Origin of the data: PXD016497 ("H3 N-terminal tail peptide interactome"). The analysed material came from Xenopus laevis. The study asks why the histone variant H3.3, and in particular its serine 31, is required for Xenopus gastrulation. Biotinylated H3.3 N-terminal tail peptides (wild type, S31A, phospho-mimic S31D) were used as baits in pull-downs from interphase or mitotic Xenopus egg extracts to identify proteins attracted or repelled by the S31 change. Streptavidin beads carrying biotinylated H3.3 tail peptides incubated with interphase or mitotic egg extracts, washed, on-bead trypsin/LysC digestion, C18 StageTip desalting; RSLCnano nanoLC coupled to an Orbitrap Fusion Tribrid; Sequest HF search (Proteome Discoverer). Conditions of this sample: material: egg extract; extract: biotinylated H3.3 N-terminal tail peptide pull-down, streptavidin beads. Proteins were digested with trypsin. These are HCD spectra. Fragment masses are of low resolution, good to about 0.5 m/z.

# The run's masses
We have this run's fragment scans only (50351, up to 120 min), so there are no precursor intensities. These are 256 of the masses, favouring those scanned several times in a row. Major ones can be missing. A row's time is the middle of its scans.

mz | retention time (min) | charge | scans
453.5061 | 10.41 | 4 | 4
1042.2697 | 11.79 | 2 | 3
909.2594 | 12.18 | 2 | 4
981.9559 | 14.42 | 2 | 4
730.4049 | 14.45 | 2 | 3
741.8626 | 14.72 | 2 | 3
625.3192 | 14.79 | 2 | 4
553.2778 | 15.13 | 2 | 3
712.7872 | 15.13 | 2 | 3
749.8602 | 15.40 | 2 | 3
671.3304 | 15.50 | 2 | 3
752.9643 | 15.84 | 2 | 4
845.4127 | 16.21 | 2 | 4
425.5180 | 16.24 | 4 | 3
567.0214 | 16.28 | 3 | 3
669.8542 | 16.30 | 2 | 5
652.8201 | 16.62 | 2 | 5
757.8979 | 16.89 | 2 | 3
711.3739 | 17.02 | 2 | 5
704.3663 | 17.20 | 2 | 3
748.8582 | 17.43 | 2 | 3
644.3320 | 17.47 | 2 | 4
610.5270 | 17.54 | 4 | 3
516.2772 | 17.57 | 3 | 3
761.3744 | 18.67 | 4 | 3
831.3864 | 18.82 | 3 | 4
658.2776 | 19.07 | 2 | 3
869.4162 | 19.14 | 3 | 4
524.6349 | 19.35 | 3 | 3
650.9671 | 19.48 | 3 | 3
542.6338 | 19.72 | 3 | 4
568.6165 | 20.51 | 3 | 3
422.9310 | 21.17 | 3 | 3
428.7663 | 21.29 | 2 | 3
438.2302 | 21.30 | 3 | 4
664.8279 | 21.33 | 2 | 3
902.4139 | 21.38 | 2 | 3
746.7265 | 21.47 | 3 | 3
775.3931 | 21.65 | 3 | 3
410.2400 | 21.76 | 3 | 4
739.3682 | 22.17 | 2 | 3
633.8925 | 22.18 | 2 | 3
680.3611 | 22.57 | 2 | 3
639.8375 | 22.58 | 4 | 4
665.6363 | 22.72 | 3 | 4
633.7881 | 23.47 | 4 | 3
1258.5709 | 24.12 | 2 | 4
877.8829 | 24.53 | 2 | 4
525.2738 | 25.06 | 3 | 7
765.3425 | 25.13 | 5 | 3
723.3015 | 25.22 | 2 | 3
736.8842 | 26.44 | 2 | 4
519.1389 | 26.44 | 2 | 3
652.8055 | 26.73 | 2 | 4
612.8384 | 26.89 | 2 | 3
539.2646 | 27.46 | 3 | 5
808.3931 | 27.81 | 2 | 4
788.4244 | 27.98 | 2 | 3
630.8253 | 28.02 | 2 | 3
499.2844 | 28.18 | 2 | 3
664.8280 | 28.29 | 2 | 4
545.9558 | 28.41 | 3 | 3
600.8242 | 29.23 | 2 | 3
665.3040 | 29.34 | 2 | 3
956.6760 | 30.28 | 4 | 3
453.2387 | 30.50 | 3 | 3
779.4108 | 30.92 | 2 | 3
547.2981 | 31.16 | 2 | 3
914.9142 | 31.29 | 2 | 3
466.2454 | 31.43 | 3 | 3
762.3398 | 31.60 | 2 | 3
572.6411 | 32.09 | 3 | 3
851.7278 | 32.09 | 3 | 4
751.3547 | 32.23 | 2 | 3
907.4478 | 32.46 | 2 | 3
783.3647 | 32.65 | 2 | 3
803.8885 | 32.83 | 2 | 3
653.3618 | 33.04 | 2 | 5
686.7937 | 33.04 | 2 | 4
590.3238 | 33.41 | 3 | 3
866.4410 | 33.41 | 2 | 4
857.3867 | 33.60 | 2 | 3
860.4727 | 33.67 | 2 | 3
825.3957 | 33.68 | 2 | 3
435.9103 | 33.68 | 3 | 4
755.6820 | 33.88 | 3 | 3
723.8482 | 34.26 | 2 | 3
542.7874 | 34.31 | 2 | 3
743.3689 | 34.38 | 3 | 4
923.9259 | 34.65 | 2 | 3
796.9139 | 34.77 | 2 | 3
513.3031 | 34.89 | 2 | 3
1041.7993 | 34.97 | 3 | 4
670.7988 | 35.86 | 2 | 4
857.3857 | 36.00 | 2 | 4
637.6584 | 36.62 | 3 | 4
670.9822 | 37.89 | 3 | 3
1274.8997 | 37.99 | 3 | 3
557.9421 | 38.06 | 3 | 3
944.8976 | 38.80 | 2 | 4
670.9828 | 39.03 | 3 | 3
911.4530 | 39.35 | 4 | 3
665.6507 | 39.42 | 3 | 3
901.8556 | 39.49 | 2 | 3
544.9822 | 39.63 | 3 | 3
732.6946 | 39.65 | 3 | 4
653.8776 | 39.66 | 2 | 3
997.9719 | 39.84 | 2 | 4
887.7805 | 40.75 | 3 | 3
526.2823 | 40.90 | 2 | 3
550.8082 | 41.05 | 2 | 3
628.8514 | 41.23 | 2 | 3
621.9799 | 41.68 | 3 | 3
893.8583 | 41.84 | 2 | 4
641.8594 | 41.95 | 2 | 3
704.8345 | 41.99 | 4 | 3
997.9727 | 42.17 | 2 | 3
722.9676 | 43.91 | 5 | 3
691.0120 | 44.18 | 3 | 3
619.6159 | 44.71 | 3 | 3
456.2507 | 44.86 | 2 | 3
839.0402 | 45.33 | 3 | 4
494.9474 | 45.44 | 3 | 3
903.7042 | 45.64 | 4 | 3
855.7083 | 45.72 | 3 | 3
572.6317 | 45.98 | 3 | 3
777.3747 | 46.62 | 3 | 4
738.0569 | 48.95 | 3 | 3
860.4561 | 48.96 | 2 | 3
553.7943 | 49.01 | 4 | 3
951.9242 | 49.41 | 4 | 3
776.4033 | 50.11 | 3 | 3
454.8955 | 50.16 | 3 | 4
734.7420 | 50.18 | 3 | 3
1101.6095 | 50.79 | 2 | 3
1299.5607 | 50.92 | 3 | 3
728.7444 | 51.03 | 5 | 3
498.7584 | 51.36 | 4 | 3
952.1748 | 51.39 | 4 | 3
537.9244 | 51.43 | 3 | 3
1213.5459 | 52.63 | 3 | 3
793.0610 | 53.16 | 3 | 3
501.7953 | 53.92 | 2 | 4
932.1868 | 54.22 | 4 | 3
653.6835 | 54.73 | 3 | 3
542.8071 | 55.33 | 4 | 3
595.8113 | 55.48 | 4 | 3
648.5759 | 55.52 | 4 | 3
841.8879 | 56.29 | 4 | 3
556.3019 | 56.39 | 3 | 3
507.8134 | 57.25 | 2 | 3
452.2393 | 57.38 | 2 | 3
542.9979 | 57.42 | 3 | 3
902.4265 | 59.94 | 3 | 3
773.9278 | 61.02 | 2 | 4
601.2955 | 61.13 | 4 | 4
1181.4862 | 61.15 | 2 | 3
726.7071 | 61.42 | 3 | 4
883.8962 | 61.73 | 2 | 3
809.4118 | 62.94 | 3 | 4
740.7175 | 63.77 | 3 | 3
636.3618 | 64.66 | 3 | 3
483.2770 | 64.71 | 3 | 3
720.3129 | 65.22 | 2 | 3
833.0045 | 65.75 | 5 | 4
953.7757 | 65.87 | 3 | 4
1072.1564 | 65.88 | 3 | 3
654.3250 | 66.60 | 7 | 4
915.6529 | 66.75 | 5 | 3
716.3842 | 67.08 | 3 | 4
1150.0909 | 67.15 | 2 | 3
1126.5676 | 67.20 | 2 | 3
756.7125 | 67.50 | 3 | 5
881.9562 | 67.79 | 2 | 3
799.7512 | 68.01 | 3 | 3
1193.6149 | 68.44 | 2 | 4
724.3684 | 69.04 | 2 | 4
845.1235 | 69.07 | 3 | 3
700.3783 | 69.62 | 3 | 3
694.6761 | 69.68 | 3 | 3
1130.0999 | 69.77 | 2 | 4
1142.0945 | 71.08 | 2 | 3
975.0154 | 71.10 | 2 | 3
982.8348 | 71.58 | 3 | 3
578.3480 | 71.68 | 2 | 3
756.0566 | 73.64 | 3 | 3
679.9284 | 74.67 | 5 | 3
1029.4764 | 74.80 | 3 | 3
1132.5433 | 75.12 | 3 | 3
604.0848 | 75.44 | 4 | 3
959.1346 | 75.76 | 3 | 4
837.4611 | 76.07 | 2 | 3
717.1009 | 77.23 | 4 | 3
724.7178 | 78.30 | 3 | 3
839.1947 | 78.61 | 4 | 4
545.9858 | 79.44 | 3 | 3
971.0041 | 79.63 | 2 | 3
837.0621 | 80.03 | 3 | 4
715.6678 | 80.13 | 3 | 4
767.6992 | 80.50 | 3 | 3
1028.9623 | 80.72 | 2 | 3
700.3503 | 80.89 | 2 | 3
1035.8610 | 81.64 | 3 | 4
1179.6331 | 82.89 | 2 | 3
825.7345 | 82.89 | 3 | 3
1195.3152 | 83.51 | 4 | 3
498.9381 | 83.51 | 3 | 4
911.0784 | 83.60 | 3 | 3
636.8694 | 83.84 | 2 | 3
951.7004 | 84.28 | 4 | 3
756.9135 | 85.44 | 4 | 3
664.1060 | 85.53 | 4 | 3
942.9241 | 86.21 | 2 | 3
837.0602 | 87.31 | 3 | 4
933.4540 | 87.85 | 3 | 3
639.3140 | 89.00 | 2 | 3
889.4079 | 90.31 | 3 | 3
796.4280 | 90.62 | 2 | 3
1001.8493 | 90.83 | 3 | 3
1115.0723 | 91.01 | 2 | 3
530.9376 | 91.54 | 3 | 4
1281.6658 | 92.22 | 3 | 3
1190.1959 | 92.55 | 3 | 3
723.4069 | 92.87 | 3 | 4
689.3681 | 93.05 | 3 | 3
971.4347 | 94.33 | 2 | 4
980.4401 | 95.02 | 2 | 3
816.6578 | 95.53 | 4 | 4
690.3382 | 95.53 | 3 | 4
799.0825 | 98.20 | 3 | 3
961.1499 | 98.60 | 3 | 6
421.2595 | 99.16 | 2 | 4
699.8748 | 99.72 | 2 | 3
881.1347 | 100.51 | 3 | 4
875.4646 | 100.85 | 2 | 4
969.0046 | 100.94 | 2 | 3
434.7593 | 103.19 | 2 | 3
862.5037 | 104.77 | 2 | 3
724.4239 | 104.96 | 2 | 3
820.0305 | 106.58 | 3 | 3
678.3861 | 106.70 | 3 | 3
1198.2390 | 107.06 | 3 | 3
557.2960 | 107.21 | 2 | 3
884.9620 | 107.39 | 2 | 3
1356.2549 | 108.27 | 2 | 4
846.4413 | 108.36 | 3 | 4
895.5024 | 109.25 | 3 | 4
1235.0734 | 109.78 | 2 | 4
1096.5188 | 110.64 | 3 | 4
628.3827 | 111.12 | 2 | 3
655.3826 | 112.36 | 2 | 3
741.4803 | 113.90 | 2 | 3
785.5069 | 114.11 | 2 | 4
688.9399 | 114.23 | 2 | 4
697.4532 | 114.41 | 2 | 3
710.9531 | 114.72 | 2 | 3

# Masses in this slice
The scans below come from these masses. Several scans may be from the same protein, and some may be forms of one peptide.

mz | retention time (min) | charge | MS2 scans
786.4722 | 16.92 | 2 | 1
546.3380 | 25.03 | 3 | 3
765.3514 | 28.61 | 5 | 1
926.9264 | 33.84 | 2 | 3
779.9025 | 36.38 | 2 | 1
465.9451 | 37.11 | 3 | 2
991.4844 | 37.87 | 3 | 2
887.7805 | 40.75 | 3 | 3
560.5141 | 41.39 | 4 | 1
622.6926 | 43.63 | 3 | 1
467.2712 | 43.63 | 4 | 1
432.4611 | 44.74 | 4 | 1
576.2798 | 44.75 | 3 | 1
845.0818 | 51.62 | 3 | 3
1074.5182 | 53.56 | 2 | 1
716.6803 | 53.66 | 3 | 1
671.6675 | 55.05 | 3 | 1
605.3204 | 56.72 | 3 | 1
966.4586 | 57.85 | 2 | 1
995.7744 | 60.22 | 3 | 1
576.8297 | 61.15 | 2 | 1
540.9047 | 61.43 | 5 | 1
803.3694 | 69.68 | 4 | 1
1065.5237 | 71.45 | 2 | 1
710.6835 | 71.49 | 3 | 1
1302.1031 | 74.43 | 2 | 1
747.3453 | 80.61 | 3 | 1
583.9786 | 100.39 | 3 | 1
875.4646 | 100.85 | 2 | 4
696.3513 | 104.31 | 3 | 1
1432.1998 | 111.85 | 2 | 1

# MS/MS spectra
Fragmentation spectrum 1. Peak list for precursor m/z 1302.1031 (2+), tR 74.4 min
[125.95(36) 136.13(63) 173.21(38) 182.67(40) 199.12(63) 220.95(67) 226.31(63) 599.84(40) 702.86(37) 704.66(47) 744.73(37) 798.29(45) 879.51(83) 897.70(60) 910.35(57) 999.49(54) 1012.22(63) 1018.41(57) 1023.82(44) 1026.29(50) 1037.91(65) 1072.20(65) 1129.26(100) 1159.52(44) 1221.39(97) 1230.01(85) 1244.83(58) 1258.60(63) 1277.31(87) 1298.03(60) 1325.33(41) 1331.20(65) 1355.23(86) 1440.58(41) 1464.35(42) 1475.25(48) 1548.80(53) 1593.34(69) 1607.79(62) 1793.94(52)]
Proposed peptides: no confident match

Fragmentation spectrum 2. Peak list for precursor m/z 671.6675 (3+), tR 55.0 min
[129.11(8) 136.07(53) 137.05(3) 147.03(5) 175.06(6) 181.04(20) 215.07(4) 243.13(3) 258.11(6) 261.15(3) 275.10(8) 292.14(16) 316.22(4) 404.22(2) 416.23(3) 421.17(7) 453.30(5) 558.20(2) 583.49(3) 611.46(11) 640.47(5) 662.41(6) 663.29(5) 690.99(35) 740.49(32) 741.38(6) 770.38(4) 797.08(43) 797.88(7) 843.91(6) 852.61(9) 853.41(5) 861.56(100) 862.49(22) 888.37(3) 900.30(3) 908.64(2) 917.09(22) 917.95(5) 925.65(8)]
Proposed peptides:
* YQELVTNMEFGRELQR | very high, 99%
Peak identities: {"136.07": "immonium Y", "175.06": "y1", "275.10": "b2-NH3", "292.14": "b2", "404.22": "b3-NH3", "416.23": "y3", "421.17": "b3", "453.30": "y7^2+", "583.49": "y9^2+", "611.46": "y15-H2O^3+", "640.47": "y10^2+", "690.99": "y11^2+", "740.49": "y12^2+", "797.08": "y13^2+", "852.61": "y14-H2O^2+", "861.56": "y14^2+", "888.37": "y7-NH3", "925.65": "y15^2+"}

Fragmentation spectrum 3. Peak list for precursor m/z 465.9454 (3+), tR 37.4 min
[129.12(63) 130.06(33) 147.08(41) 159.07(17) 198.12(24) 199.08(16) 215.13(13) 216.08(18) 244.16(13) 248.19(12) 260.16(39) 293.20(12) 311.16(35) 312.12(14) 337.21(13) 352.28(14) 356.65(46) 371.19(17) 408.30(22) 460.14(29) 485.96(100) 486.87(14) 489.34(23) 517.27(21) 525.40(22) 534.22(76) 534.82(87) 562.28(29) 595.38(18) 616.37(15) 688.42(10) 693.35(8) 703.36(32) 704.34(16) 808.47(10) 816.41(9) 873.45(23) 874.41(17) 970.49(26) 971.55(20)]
Proposed peptides:
* QSLPPGLSVKELK | very high, 99%
Peak identities: {"129.12": "y1-H2O", "147.08": "y1", "198.12": "b2-H2O", "216.08": "b2", "260.16": "y2", "311.16": "b3-H2O", "352.28": "y6^2+", "356.65": "y10^3+", "371.19": "y3-H2O", "460.14": "prec-H2O^3+", "485.96": "y9^2+", "517.27": "y4", "525.40": "y10-H2O^2+", "534.82": "y10^2+", "562.28": "b6-H2O", "616.37": "y5", "693.35": "b7", "703.36": "y6", "704.34": "y6 M+1", "816.41": "y7", "873.45": "y8", "970.49": "y9", "971.55": "y9 M+1"}

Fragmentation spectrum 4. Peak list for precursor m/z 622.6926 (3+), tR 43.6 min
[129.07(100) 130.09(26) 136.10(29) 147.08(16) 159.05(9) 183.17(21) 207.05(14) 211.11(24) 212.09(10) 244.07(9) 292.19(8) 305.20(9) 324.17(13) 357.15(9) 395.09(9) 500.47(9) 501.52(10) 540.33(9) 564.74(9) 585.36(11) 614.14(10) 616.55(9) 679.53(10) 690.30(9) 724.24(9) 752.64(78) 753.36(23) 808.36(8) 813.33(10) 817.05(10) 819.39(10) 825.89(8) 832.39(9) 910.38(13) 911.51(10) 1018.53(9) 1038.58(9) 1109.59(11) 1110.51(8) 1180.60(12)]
Proposed peptides:
* AYKPLIAAQYSRFPIK | high, 90%
Peak identities: {"129.07": "y1-H2O", "136.10": "immonium Y", "147.08": "y1", "207.05": "a2", "357.15": "y3", "752.64": "y13^2+", "910.38": "y7", "1038.58": "y8", "1109.59": "y9", "1110.51": "y9 M+1", "1180.60": "y10"}

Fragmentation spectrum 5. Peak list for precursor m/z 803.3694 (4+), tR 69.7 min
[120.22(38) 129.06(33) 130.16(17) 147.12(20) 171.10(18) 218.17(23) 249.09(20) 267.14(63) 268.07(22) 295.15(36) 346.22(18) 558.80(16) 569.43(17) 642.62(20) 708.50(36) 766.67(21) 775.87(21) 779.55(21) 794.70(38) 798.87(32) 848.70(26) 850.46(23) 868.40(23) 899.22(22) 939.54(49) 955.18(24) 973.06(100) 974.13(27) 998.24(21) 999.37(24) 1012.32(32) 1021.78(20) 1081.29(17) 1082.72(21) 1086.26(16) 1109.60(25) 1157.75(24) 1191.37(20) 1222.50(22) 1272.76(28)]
Proposed peptides:
* FFTGDVYGYHGSMFADLGEHEFVEEKAK | high, 90%
Peak identities: {"120.22": "immonium F", "129.06": "y1-H2O", "147.12": "y1", "218.17": "y2", "267.14": "a2", "295.15": "b2", "346.22": "y3", "558.80": "y9^2+", "708.50": "y12^2+", "794.70": "y21^3+", "798.87": "prec-H2O^4+", "850.46": "y7", "939.54": "y25^3+", "955.18": "b17^2+", "973.06": "y26^3+", "1012.32": "y18^2+", "1081.29": "y19^2+", "1191.37": "y21^2+", "1272.76": "y22^2+"}

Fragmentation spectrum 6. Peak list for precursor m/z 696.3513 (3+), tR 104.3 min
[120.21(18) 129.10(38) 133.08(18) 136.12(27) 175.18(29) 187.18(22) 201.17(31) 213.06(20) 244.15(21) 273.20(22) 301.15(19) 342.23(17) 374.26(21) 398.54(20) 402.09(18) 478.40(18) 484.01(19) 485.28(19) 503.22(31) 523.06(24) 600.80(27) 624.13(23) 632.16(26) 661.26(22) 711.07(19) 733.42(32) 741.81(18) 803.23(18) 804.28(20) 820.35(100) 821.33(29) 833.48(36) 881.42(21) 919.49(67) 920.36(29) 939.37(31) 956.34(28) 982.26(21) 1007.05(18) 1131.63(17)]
Proposed peptides:
* NWLANEVEVLVSTEEAQR | very high, 99%
Peak identities: {"175.18": "y1", "273.20": "a2", "301.15": "b2", "374.26": "y3", "485.28": "b4", "503.22": "y4", "632.16": "y5", "733.42": "y6", "820.35": "y7", "821.33": "y7 M+1", "919.49": "y8", "920.36": "y8 M+1", "939.37": "b8-NH3", "956.34": "b8", "1131.63": "y10"}

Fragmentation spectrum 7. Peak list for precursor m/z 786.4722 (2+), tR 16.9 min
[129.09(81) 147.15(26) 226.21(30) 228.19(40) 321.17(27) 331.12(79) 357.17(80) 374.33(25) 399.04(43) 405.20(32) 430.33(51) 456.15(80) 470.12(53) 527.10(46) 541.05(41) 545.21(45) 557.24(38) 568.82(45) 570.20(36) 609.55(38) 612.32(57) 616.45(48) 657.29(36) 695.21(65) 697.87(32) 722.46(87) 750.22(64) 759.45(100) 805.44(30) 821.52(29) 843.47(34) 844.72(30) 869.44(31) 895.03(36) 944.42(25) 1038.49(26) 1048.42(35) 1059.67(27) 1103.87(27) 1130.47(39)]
Proposed peptides:
* KVDLTTKAVADVLAK | very high, 98%
Peak identities: {"129.09": "y1-H2O", "147.15": "y1", "228.19": "b2", "331.12": "y3", "430.33": "y4", "456.15": "b4", "545.21": "y5", "557.24": "b5", "722.46": "y14^2+"}

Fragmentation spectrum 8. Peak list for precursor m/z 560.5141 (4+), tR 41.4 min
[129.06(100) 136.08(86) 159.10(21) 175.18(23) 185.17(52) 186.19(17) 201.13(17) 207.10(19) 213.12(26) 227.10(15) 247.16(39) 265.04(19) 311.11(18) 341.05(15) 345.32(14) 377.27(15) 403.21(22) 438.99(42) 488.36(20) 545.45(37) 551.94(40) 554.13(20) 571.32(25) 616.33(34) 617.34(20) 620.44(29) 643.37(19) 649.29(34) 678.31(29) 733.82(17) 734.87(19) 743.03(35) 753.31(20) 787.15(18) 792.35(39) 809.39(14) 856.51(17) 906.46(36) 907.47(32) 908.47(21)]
Proposed peptides: none found

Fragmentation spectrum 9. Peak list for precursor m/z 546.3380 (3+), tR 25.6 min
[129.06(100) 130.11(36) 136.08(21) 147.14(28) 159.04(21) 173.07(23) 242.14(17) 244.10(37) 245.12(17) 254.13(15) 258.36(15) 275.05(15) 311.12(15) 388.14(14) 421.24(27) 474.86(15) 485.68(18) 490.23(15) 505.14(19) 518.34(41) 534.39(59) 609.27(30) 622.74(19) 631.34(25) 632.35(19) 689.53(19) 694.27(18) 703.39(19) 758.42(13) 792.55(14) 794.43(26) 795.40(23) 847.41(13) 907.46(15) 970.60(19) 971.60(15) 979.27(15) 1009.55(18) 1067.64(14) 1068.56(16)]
Against scan 3, this peptide measures about 241.18 Da heavier. Shared peaks include that scan's y1, y6, y9, y9^2+ and y10^2+.
Proposed peptides:
* LKQSLPPGLSVKELK | high, 90%
Peak identities: {"129.06": "y1-H2O", "147.14": "y1", "242.14": "b2", "485.68": "y9^2+", "534.39": "y10^2+", "689.53": "b13^2+ or y13-H2O^2+", "703.39": "y6", "970.60": "y9", "971.60": "y9 M+1", "1067.64": "y10"}

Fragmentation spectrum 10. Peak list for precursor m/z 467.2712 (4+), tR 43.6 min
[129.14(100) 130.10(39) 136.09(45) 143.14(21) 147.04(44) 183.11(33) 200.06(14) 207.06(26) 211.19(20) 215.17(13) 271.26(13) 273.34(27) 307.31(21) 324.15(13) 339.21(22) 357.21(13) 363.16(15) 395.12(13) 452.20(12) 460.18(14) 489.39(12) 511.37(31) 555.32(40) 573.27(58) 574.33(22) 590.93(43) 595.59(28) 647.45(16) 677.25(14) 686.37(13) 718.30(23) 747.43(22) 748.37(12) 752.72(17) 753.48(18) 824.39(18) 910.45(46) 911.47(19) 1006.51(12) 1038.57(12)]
The same neutral mass as scan 4, at another charge and at about the same time. The peaks in common include scan 4's y1, y3, y7, y8 and y13^2+.
Proposed peptides:
* AYKPLIAAQYSRFPIK | very high, 99%
Peak identities: {"129.14": "y1-H2O", "136.09": "immonium Y", "147.04": "y1", "207.06": "a2", "339.21": "y3-H2O", "357.21": "y3", "363.16": "b3", "460.18": "b4", "555.32": "y9^2+", "573.27": "b5", "574.33": "b5 M+1", "590.93": "y10^2+", "647.45": "y11^2+", "686.37": "b6", "747.43": "y6", "748.37": "y6 M+1", "752.72": "y13^2+", "910.45": "y7", "911.47": "y7 M+1", "1038.57": "y8"}

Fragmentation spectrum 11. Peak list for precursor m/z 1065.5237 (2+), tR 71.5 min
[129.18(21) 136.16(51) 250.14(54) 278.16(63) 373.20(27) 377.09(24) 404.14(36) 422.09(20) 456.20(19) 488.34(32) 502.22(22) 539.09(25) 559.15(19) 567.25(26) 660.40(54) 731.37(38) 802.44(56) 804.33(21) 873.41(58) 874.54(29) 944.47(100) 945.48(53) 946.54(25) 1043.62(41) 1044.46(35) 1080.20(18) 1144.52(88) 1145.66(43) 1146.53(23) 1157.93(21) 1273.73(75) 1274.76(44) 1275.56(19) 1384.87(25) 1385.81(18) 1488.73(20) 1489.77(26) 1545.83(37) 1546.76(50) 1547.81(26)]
Proposed peptides:
* NYGSYGSQETVAAAATADLLK | very high, 99%
Peak identities: {"129.18": "y1-H2O", "136.16": "immonium Y", "250.14": "a2", "278.16": "b2", "373.20": "y3", "404.14": "b4-H2O", "422.09": "b4", "488.34": "y4", "559.15": "y5", "567.25": "b5-H2O", "660.40": "y6", "731.37": "y7", "802.44": "y8", "873.41": "y9", "874.54": "y9 M+1", "944.47": "y10", "945.48": "y10 M+1", "1043.62": "y11", "1144.52": "y12", "1145.66": "y12 M+1", "1273.73": "y13", "1274.76": "y13 M+1", "1488.73": "y15", "1545.83": "y16"}

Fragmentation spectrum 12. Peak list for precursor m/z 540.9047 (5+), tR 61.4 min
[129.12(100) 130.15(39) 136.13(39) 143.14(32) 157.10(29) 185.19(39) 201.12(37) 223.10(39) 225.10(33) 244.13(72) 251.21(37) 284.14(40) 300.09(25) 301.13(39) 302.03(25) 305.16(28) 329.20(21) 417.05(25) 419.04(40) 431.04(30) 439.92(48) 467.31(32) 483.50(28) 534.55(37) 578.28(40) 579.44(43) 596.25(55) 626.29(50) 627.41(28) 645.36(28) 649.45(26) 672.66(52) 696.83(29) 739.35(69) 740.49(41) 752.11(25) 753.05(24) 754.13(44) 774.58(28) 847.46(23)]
Proposed peptides:
* HLESEVGVLQKEKEELILALHSAK | high, 90%
Peak identities: {"129.12": "y1-H2O", "223.10": "a2", "251.21": "b2", "305.16": "y3", "467.31": "b4", "483.50": "y9^2+", "579.44": "b15^3+", "596.25": "b5", "626.29": "y6", "739.35": "y7 or b13^2+", "752.11": "b7", "754.13": "b20^3+", "774.58": "y21^3+"}

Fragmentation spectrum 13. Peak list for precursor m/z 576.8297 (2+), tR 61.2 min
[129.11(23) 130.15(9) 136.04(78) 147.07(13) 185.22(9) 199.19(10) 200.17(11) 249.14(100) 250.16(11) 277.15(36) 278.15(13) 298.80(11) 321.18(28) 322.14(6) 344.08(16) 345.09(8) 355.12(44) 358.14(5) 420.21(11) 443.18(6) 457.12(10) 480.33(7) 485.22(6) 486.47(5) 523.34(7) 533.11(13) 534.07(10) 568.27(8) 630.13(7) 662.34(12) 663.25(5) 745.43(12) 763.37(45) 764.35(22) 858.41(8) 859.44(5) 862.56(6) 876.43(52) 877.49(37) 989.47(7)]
Proposed peptides:
* YLITELVSSK | very high, 99%
Peak identities: {"129.11": "y1-H2O", "147.07": "y1", "249.14": "a2", "277.15": "b2", "321.18": "y3", "420.21": "y4", "662.34": "y6", "663.25": "y6 M+1", "745.43": "y7-H2O", "763.37": "y7", "764.35": "y7 M+1", "858.41": "y8-H2O", "876.43": "y8", "877.49": "y8 M+1"}

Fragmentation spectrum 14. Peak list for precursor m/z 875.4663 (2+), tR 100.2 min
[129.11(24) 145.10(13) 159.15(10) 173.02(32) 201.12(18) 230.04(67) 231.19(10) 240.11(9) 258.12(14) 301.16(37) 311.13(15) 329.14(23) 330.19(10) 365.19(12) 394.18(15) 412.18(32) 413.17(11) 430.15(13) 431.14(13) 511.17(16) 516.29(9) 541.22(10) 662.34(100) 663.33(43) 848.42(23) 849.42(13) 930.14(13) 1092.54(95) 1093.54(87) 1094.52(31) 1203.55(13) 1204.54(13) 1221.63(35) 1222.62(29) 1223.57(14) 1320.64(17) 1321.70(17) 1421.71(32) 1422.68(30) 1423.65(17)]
Proposed peptides:
* TAGVTVEPFWPSLFAK | very high, 99%
Peak identities: {"129.11": "y1-H2O", "145.10": "a2", "159.15": "immonium W", "173.02": "b2", "201.12": "y2-NH3", "230.04": "b3", "301.16": "a4", "311.13": "b4-H2O", "329.14": "b4", "365.19": "y3", "412.18": "b5-H2O", "413.17": "b5-H2O M+1", "430.15": "b5", "511.17": "b6-H2O", "662.34": "y6", "663.33": "y6 M+1", "848.42": "y7", "849.42": "y7 M+1", "1092.54": "y9", "1203.55": "y10-H2O", "1221.63": "y10", "1222.62": "y10 M+1", "1320.64": "y11", "1321.70": "y11 M+1", "1421.71": "y12", "1422.68": "y12 M+1"}

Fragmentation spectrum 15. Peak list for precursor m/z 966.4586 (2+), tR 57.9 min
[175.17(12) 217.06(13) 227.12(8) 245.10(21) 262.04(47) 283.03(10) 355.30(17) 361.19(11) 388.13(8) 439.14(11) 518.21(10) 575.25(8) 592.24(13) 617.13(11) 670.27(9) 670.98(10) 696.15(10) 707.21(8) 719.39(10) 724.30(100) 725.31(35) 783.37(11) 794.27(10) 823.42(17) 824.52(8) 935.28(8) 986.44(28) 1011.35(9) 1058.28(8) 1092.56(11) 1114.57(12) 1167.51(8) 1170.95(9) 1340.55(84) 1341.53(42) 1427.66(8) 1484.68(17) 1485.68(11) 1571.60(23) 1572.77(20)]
Proposed peptides:
* FNVSGSPEQYVPYSTTR | very high, 99%
Peak identities: {"175.17": "y1", "245.10": "b2-NH3", "262.04": "b2", "361.19": "b3", "575.25": "b6-NH3", "592.24": "b6", "670.98": "y11^2+", "707.21": "y6-NH3", "724.30": "y6", "725.31": "y6 M+1", "823.42": "y7", "824.52": "y7 M+1", "986.44": "y8", "1114.57": "y9", "1340.55": "y11", "1341.53": "y11 M+1", "1427.66": "y12", "1484.68": "y13", "1485.68": "y13 M+1", "1571.60": "y14", "1572.77": "y14 M+1"}

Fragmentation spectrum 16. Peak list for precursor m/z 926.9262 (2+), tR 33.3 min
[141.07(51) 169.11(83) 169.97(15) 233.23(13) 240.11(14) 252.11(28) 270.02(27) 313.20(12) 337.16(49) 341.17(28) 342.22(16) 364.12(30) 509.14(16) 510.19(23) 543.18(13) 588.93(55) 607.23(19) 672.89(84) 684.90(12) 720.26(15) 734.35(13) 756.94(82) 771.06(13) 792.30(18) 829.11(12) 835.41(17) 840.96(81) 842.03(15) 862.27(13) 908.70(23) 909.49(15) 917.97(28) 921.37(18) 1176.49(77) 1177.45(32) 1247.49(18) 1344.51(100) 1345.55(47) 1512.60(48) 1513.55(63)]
Proposed peptides:
* ATPAPAPAPEDDLDESEK | very high, 98%
Peak identities: {"252.11": "b3-H2O", "270.02": "b3", "313.20": "a4", "341.17": "b4", "509.14": "b6", "588.93": "y10^2+", "607.23": "y5", "672.89": "y12^2+", "720.26": "y6", "756.94": "y14^2+", "792.30": "y15^2+", "835.41": "y7", "840.96": "y16^2+", "917.97": "prec-H2O^2+", "1176.49": "y10", "1177.45": "y10 M+1", "1247.49": "y11", "1344.51": "y12", "1345.55": "y12 M+1", "1512.60": "y14"}

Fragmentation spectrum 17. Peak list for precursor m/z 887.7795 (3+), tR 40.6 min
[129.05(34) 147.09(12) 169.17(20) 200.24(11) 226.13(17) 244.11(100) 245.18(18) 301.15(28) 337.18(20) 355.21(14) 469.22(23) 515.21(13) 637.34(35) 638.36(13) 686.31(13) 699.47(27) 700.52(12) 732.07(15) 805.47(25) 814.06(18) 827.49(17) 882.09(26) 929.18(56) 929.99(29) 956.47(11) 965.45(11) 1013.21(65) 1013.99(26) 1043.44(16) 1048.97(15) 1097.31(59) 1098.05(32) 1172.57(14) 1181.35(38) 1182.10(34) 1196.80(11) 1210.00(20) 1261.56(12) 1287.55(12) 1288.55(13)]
Proposed peptides:
* KATPAPAPAPEDDLDESEKALAAEPK | high, 95%
Peak identities: {"129.05": "y1-H2O", "147.09": "y1", "226.13": "y2-H2O", "244.11": "y2", "301.15": "b3", "355.21": "y3-H2O", "469.22": "b5", "515.21": "y5", "637.34": "b7", "638.36": "b7 M+1", "699.47": "y7", "700.52": "y7 M+1", "805.47": "b9", "827.49": "y8", "882.09": "prec-H2O^3+", "929.18": "y17^2+", "956.47": "y9", "1013.21": "y19^2+", "1043.44": "y10", "1048.97": "y20^2+", "1097.31": "y21^2+", "1172.57": "y11", "1181.35": "y23^2+", "1210.00": "b24^2+", "1261.56": "b13", "1287.55": "y12"}

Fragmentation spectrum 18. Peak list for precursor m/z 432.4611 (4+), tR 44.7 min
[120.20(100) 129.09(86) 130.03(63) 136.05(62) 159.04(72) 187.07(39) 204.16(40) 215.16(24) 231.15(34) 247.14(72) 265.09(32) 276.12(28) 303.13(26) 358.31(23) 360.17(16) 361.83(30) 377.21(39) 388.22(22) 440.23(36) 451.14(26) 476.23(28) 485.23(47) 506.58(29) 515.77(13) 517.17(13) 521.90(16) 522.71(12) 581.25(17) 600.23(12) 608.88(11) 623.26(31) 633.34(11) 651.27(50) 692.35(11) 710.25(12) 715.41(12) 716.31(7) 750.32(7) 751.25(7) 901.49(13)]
Proposed peptides:
* EYFAWEGEFKHVGK | very high, 99%
Peak identities: {"120.20": "immonium F", "129.09": "y1-H2O", "136.05": "immonium Y", "159.04": "immonium W", "204.16": "y2", "265.09": "a2", "303.13": "y3", "358.31": "y6^2+", "440.23": "y4 or b3", "451.14": "y8^2+", "515.77": "y9^2+", "608.88": "y10^2+", "715.41": "y6", "901.49": "y8"}

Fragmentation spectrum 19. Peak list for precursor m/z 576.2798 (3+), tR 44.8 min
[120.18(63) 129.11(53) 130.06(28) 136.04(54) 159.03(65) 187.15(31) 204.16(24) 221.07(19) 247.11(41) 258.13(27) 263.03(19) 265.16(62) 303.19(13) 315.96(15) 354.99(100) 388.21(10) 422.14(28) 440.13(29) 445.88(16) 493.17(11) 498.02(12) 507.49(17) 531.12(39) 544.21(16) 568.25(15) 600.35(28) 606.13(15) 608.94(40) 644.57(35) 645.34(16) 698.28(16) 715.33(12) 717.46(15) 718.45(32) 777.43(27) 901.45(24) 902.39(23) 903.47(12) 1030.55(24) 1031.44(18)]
The same neutral mass as scan 18, in a different charge state and at about the same time. The peaks in common include that scan's y2, y3, y6, y8 and y10^2+.
Proposed peptides:
* EYFAWEGEFKHVGK | very high, 99%
Peak identities: {"120.18": "immonium F", "129.11": "y1-H2O", "136.04": "immonium Y", "159.03": "immonium W", "204.16": "y2", "265.16": "a2", "303.19": "y3", "422.14": "b3-H2O or y4-H2O", "440.13": "y4 or b3", "493.17": "b4-H2O", "568.25": "y5", "608.94": "y10^2+", "644.57": "y11^2+ or b10^2+", "698.28": "y6-NH3", "715.33": "y6", "901.45": "y8", "1030.55": "y9", "1031.44": "y9 M+1"}

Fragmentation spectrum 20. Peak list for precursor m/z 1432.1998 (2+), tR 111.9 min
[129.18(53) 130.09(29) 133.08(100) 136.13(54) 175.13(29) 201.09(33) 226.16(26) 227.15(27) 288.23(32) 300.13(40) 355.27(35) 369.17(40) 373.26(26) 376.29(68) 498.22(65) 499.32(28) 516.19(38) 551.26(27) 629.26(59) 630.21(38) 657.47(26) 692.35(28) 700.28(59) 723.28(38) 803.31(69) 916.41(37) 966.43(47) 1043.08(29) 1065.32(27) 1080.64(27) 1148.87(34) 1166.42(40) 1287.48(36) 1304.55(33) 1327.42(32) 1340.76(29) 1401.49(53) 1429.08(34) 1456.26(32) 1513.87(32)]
Proposed peptides:
* [Acetyl]-ASVSELACIYSALILHDDEVSITEDK | high, 90%
Peak identities: {"136.13": "immonium Y", "201.09": "b2", "300.13": "b3", "369.17": "b4-H2O", "373.26": "y3-H2O", "498.22": "b5-H2O", "499.32": "b5-H2O M+1", "516.19": "b5", "629.26": "b6", "692.35": "y6", "700.28": "b7", "803.31": "b8", "916.41": "b9", "1166.42": "b11", "1287.48": "y11", "1513.87": "y13"}

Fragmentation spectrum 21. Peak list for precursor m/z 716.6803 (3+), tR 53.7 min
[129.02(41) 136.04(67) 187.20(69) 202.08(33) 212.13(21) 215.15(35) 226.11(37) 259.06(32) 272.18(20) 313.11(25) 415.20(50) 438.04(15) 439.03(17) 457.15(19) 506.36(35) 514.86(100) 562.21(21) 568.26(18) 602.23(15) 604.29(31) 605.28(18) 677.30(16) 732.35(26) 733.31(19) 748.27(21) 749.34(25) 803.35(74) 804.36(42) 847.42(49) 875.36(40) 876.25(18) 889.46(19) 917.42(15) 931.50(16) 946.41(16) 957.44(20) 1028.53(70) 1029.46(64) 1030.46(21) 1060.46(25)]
Proposed peptides:
* AAFPNTPNSGYPQAQFNAPR | high, 90%
Peak identities: {"136.04": "immonium Y", "272.18": "y2", "457.15": "y4", "514.86": "y9^2+", "602.23": "b6", "604.29": "y5", "732.35": "y6", "803.35": "y7", "804.36": "y7 M+1", "931.50": "y8", "957.44": "b10", "1028.53": "y9"}

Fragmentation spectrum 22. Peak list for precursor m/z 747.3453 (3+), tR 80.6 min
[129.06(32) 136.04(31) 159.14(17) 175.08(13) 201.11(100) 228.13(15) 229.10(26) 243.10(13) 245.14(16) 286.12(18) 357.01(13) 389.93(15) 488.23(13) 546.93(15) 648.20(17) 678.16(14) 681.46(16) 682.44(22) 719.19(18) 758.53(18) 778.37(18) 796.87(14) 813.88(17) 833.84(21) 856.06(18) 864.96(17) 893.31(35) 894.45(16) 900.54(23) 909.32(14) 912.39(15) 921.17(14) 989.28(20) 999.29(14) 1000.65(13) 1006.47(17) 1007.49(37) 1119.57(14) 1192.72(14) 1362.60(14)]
Proposed peptides:
* DLGDESNFGDALLDAGESMKR | high, 90%
Peak identities: {"175.08": "y1", "201.11": "a2", "229.10": "b2", "286.12": "b3", "389.93": "y7^2+", "758.53": "b15-H2O^2+", "778.37": "y7", "856.06": "y16^2+", "893.31": "y8", "894.45": "y8 M+1", "1006.47": "y9", "1119.57": "y10", "1362.60": "y13"}

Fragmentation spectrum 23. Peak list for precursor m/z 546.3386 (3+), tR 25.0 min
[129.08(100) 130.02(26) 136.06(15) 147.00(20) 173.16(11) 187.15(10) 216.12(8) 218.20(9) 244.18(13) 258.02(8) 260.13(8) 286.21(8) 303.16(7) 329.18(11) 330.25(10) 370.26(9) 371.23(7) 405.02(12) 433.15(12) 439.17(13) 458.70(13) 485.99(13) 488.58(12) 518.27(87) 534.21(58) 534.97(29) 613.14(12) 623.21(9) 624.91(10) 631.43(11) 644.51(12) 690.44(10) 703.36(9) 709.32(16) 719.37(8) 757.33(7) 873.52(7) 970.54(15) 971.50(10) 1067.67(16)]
Same precursor as scan 9. The peaks in common include scan 9's y1, y6, y9, y9^2+, y10 and y10^2+.
Proposed peptides:
* LKQSLPPGLSVKELK | very high, 99%
Peak identities: {"129.08": "y1-H2O", "147.00": "y1", "260.13": "y2", "370.26": "b3", "439.17": "b4-H2O", "458.70": "b9-H2O^2+", "485.99": "y9^2+", "534.21": "y10^2+", "624.91": "b12^2+", "703.36": "y6", "873.52": "y8", "970.54": "y9", "971.50": "y9 M+1", "1067.67": "y10"}

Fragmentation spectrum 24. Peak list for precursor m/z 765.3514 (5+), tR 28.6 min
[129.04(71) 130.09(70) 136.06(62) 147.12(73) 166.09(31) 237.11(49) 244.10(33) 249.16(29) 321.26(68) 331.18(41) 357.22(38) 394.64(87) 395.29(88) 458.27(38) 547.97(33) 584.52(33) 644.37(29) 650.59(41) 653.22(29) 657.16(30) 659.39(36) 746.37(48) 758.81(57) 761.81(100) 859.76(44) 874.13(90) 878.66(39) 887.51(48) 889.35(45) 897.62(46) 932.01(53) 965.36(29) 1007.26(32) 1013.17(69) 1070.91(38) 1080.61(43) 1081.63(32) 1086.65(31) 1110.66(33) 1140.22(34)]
Proposed peptides: no reliable match

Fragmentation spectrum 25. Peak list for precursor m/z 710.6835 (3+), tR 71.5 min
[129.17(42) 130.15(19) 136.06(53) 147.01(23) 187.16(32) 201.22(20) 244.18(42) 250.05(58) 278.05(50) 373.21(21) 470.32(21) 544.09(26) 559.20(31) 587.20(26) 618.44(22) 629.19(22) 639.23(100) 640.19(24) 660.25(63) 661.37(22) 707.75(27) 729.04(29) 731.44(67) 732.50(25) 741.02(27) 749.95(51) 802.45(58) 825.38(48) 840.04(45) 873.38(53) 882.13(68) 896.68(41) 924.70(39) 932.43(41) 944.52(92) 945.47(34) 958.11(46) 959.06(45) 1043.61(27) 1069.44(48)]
The same neutral mass as scan 11, in a different charge state and at about the same time. Recurring here: that scan's y3, y5, y6, y7, y8, y9, y10 and y11.
Proposed peptides:
* NYGSYGSQETVAAAATADLLK | very high, 99%
Peak identities: {"136.06": "immonium Y", "147.01": "y1", "187.16": "y3^2+", "250.05": "a2", "278.05": "b2", "373.21": "y3", "470.32": "y4-H2O", "544.09": "b10^2+", "559.20": "y5", "629.19": "b12^2+", "660.25": "y6", "661.37": "y6 M+1", "729.04": "b7", "731.44": "y7", "732.50": "y7 M+1", "802.45": "y8", "873.38": "y9", "944.52": "y10", "945.47": "y10 M+1", "1043.61": "y11"}

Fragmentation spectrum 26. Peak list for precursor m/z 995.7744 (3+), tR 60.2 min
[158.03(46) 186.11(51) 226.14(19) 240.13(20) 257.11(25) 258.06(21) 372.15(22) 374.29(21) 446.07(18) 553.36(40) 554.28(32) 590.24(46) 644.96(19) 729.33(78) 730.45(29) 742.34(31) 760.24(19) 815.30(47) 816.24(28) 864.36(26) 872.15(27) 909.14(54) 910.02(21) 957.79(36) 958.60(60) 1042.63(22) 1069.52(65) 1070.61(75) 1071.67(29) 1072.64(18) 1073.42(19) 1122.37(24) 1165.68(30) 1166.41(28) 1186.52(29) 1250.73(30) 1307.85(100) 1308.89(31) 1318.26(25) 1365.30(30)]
Proposed peptides:
* NAADPWSSWNEPKPSSDNTGDPWGNQK | high, 90%
Peak identities: {"158.03": "a2", "186.11": "b2", "240.13": "b3-NH3", "257.11": "b3", "372.15": "b4", "446.07": "y4", "729.33": "y6", "730.45": "y6 M+1", "742.34": "b7 or b13^2+", "864.36": "y16^2+", "872.15": "y23^3+", "957.79": "y26^3+", "1122.37": "y20^2+", "1166.41": "y21^2+", "1307.85": "y23^2+", "1365.30": "y24^2+"}

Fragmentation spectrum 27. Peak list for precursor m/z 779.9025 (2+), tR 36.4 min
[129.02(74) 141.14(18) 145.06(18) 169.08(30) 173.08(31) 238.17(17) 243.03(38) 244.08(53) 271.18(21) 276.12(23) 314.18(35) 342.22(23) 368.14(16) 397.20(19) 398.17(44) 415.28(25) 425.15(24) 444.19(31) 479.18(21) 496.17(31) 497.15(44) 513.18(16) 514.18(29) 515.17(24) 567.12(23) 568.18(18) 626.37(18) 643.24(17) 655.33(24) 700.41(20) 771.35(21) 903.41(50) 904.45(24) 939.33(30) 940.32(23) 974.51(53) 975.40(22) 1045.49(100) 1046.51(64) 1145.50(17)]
Proposed peptides:
* TAAGNVAAGAAQNAFKP | high, 90%
Peak identities: {"145.06": "a2", "173.08": "b2", "244.08": "y2 or b3", "397.20": "b5-H2O", "398.17": "b5-NH3", "415.28": "b5", "444.19": "y4-H2O", "496.17": "b6-H2O", "497.15": "b6-NH3", "514.18": "b6", "567.12": "b7-H2O", "903.41": "y9", "904.45": "y9 M+1", "974.51": "y10", "975.40": "y10 M+1", "1045.49": "y11", "1046.51": "y11 M+1"}

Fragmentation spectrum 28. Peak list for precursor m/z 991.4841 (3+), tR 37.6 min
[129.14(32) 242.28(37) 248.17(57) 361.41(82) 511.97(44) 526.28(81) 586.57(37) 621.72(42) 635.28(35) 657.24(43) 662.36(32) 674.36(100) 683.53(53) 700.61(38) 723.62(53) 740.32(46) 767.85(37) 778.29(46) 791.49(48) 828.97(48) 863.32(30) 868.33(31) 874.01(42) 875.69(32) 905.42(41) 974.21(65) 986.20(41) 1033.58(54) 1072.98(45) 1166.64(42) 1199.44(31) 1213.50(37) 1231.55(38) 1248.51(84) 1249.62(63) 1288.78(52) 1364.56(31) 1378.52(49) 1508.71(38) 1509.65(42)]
Proposed peptides:
* LQRKPSTAS[Phospho]ASASVMESQENQTSILTK | very low, 30%
* LQRKPS[Phospho]TASASASVMESQENQTSILTK | very low, 15%
* LQRKPSTASAS[Phospho]ASVMESQENQTSILTK | very low, 15%
* LQRKPST[Phospho]ASASASVMESQENQTSILTK | very low, 15%
Peak identities for the leading candidate: {"129.14": "y1-H2O", "242.28": "b2", "248.17": "y2", "361.41": "y3", "511.97": "b10-H3PO4^2+", "526.28": "b4", "662.36": "y6", "683.53": "b13^2+", "863.32": "b16^2+", "1033.58": "y9", "1248.51": "y11", "1249.62": "y11 M+1", "1508.71": "y13", "1509.65": "y13 M+1"}

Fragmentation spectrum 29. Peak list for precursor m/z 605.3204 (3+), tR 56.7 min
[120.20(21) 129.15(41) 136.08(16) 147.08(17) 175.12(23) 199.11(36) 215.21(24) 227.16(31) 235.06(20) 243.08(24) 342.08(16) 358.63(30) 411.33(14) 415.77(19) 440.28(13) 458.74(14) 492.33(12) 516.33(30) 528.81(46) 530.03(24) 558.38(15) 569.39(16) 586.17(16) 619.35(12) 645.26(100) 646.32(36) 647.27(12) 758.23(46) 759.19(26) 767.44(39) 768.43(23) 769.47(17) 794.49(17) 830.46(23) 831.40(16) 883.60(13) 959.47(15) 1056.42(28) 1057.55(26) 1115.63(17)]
Proposed peptides:
* RIEMDIPEDAKDLIR | very high, 99%
Peak identities: {"129.15": "a1", "175.12": "y1", "415.77": "y7^2+", "516.33": "y4", "528.81": "y9^2+", "586.17": "b10^2+", "645.26": "b5", "646.32": "b5 M+1", "758.23": "b6", "759.19": "b6 M+1", "830.46": "y7", "959.47": "y8", "1056.42": "y9"}

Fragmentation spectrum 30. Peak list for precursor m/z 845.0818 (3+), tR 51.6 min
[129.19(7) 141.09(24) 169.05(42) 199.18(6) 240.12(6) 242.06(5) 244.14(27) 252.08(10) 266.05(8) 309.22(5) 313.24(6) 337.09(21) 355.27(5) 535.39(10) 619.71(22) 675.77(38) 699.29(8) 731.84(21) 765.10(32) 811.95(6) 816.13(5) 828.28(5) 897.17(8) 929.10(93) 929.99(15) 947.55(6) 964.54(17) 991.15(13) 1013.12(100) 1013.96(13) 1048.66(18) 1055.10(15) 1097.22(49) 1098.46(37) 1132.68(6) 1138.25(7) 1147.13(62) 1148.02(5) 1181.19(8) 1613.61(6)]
Proposed peptides:
* AAPTPAPAPEDDLDESEKALAAEPK | low, 50%
* ATPAPAPAPEDDLDESEKALAAEPK | low, 40%
Peak identities for the leading candidate: {"129.19": "y1-H2O", "240.12": "b3", "244.14": "y2", "313.24": "a4", "355.27": "y3-H2O", "619.71": "y17^3+", "675.77": "y19^3+", "699.29": "y7", "731.84": "y21^3+", "816.13": "y15^2+", "929.10": "y17^2+", "964.54": "y18^2+", "1013.12": "y19^2+", "1048.66": "y20^2+", "1097.22": "y21^2+", "1147.13": "y22^2+", "1613.61": "y15-NH3"}

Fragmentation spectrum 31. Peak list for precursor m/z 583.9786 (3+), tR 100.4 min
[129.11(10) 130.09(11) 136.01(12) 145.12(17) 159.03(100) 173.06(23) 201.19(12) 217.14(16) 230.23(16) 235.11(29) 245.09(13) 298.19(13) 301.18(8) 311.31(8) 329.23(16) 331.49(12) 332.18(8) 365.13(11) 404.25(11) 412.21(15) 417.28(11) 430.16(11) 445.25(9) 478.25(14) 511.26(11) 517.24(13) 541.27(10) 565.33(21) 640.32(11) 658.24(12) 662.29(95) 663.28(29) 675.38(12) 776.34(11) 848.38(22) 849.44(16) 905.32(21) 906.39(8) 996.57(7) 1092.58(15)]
Same neutral mass as scan 14, at another charge and at about the same time. The peaks in common include that scan's b2, b4, b5, y3, y6, y7 and y9.
Proposed peptides:
* TAGVTVEPFWPSLFAK | very high, 99%
Peak identities: {"129.11": "y1-H2O", "130.09": "y1-NH3", "145.12": "a2", "159.03": "immonium W", "173.06": "b2", "301.18": "a4", "311.31": "b4-H2O", "329.23": "b4", "332.18": "y6^2+", "365.13": "y3", "412.21": "b5-H2O", "430.16": "b5", "478.25": "y4", "511.26": "b6-H2O", "565.33": "y5", "640.32": "b7-H2O", "658.24": "b7", "662.29": "y6", "663.28": "y6 M+1", "848.38": "y7", "1092.58": "y9"}

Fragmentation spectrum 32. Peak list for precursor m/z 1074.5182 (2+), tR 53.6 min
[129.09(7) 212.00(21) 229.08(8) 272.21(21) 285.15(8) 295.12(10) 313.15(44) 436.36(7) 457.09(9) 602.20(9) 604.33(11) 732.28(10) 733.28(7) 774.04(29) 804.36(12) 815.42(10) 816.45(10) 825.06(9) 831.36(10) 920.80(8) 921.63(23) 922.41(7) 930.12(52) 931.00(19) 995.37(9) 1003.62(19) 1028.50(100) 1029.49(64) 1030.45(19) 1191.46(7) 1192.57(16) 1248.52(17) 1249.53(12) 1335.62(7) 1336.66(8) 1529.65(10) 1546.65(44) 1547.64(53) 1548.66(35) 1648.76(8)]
Same neutral mass as scan 21, in a different charge state and at about the same time. Shared peaks include scan 21's b6, y4, y5, y6 and y9.
Proposed peptides:
* AAFPNTPNSGYPQAQFNAPR | very high, 99%
Peak identities: {"272.21": "y2 or b3-H2O", "457.09": "y4", "602.20": "b6", "604.33": "y5", "732.28": "y6", "774.04": "y14^2+", "815.42": "y15-H2O^2+", "920.80": "y17-H2O^2+", "930.12": "y17^2+", "1003.62": "y18^2+", "1028.50": "y9", "1029.49": "y9 M+1", "1191.46": "y10", "1248.52": "y11", "1249.53": "y11 M+1", "1335.62": "y12", "1529.65": "y14-NH3", "1546.65": "y14"}

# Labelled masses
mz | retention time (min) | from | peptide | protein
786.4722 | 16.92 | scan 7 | KVDLTTKAVADVLAK | sh3gl1.L
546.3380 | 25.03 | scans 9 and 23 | LKQSLPPGLSVKELK | rpl38.L
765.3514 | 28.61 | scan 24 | unknown | -
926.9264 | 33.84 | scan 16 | ATPAPAPAPEDDLDESEK | eef1g-b
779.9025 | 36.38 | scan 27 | TAAGNVAAGAAQNAFKP | scamp3.L
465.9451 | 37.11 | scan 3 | QSLPPGLSVKELK | rpl38.L
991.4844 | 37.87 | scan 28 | LQRKPSTAS[Phospho]ASASVMESQENQTSILTK (only a guess) | kif4, if the peptide is right
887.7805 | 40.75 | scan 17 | KATPAPAPAPEDDLDESEKALAAEPK | eef1g-b
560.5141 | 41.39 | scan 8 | unknown | -
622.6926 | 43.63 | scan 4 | AYKPLIAAQYSRFPIK | eef1g-b
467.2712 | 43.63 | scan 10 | AYKPLIAAQYSRFPIK | eef1g-b
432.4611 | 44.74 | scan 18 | EYFAWEGEFKHVGK | eef1g-b
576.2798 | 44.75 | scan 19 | EYFAWEGEFKHVGK | eef1g-b
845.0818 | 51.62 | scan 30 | AAPTPAPAPEDDLDESEKALAAEPK (only a guess) | eef1g-a, if the peptide is right
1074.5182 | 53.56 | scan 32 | AAFPNTPNSGYPQAQFNAPR | caprin1.L
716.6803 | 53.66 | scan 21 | AAFPNTPNSGYPQAQFNAPR | caprin1.L
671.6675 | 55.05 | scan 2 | YQELVTNMEFGRELQR | caprin1.L
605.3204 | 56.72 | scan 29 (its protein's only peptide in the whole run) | RIEMDIPEDAKDLIR | dlgap5.S (rests on one peptide)
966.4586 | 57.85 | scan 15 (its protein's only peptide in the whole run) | FNVSGSPEQYVPYSTTR | NADH dehydrogenase [ubiquinone] 1 alpha subcomplex subunit 12 (A0A974DAY5) (rests on one peptide)
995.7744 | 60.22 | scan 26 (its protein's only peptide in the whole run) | NAADPWSSWNEPKPSSDNTGDPWGNQK | snx9.S (rests on one peptide)
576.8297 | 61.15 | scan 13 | YLITELVSSK | kif4
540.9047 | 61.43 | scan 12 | HLESEVGVLQKEKEELILALHSAK | kif4
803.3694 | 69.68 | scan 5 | FFTGDVYGYHGSMFADLGEHEFVEEKAK | sae1
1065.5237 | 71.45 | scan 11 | NYGSYGSQETVAAAATADLLK | scamp3.L
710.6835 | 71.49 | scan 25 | NYGSYGSQETVAAAATADLLK | scamp3.L
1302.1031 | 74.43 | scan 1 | unknown | -
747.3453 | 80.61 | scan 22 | DLGDESNFGDALLDAGESMKR | sh3gl1.L
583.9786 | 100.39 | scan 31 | TAGVTVEPFWPSLFAK | rplp1.L
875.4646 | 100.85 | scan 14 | TAGVTVEPFWPSLFAK | rplp1.L
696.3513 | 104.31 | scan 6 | NWLANEVEVLVSTEEAQR | kif4
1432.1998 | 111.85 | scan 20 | [Acetyl]-ASVSELACIYSALILHDDEVSITEDK | rplp1.L

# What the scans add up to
- Scans 2, 21 and 32: 2 peptides of Uncharacterized protein LOC100653491 (caprin1.L, B7ZQZ7). These scans cover residues 73-88 and 609-628 of its 665 residues.
- Scans 3, 9 and 23: 2 peptides of Large ribosomal subunit protein eL38 (rpl38.L, Q66KV2). These scans cover residues 56-70 of its 70 residues.
- Scans 4, 10, 16, 17, 18 and 19: 4 peptides of Elongation factor 1-gamma-B (eef1g-b, Q91375). These scans cover residues 15-30, 250-275 and 415-428 of its 437 residues.
- Scans 6, 12 and 13: 3 peptides of Chromosome-associated kinesin KIF4 (kif4, Q91784). These scans cover residues 566-589, 748-765 and 871-880 of its 1226 residues. Scan 28 may belong here too.
- Scans 7 and 22: 2 peptides of Endophilin-A2 (sh3gl1.L, Q6IP44). These scans cover residues 39-53 and 103-123 of its 366 residues.
- Scans 11, 25 and 27: 2 peptides of Secretory carrier-associated membrane protein (scamp3.L, Q6DDF8). These scans cover residues 82-102 and 332-348 of its 348 residues.
- Scans 14, 20 and 31: 2 peptides of Large ribosomal subunit protein P1 (rplp1.L, Q6P699). These scans cover residues 2-27 and 34-49 of its 113 residues.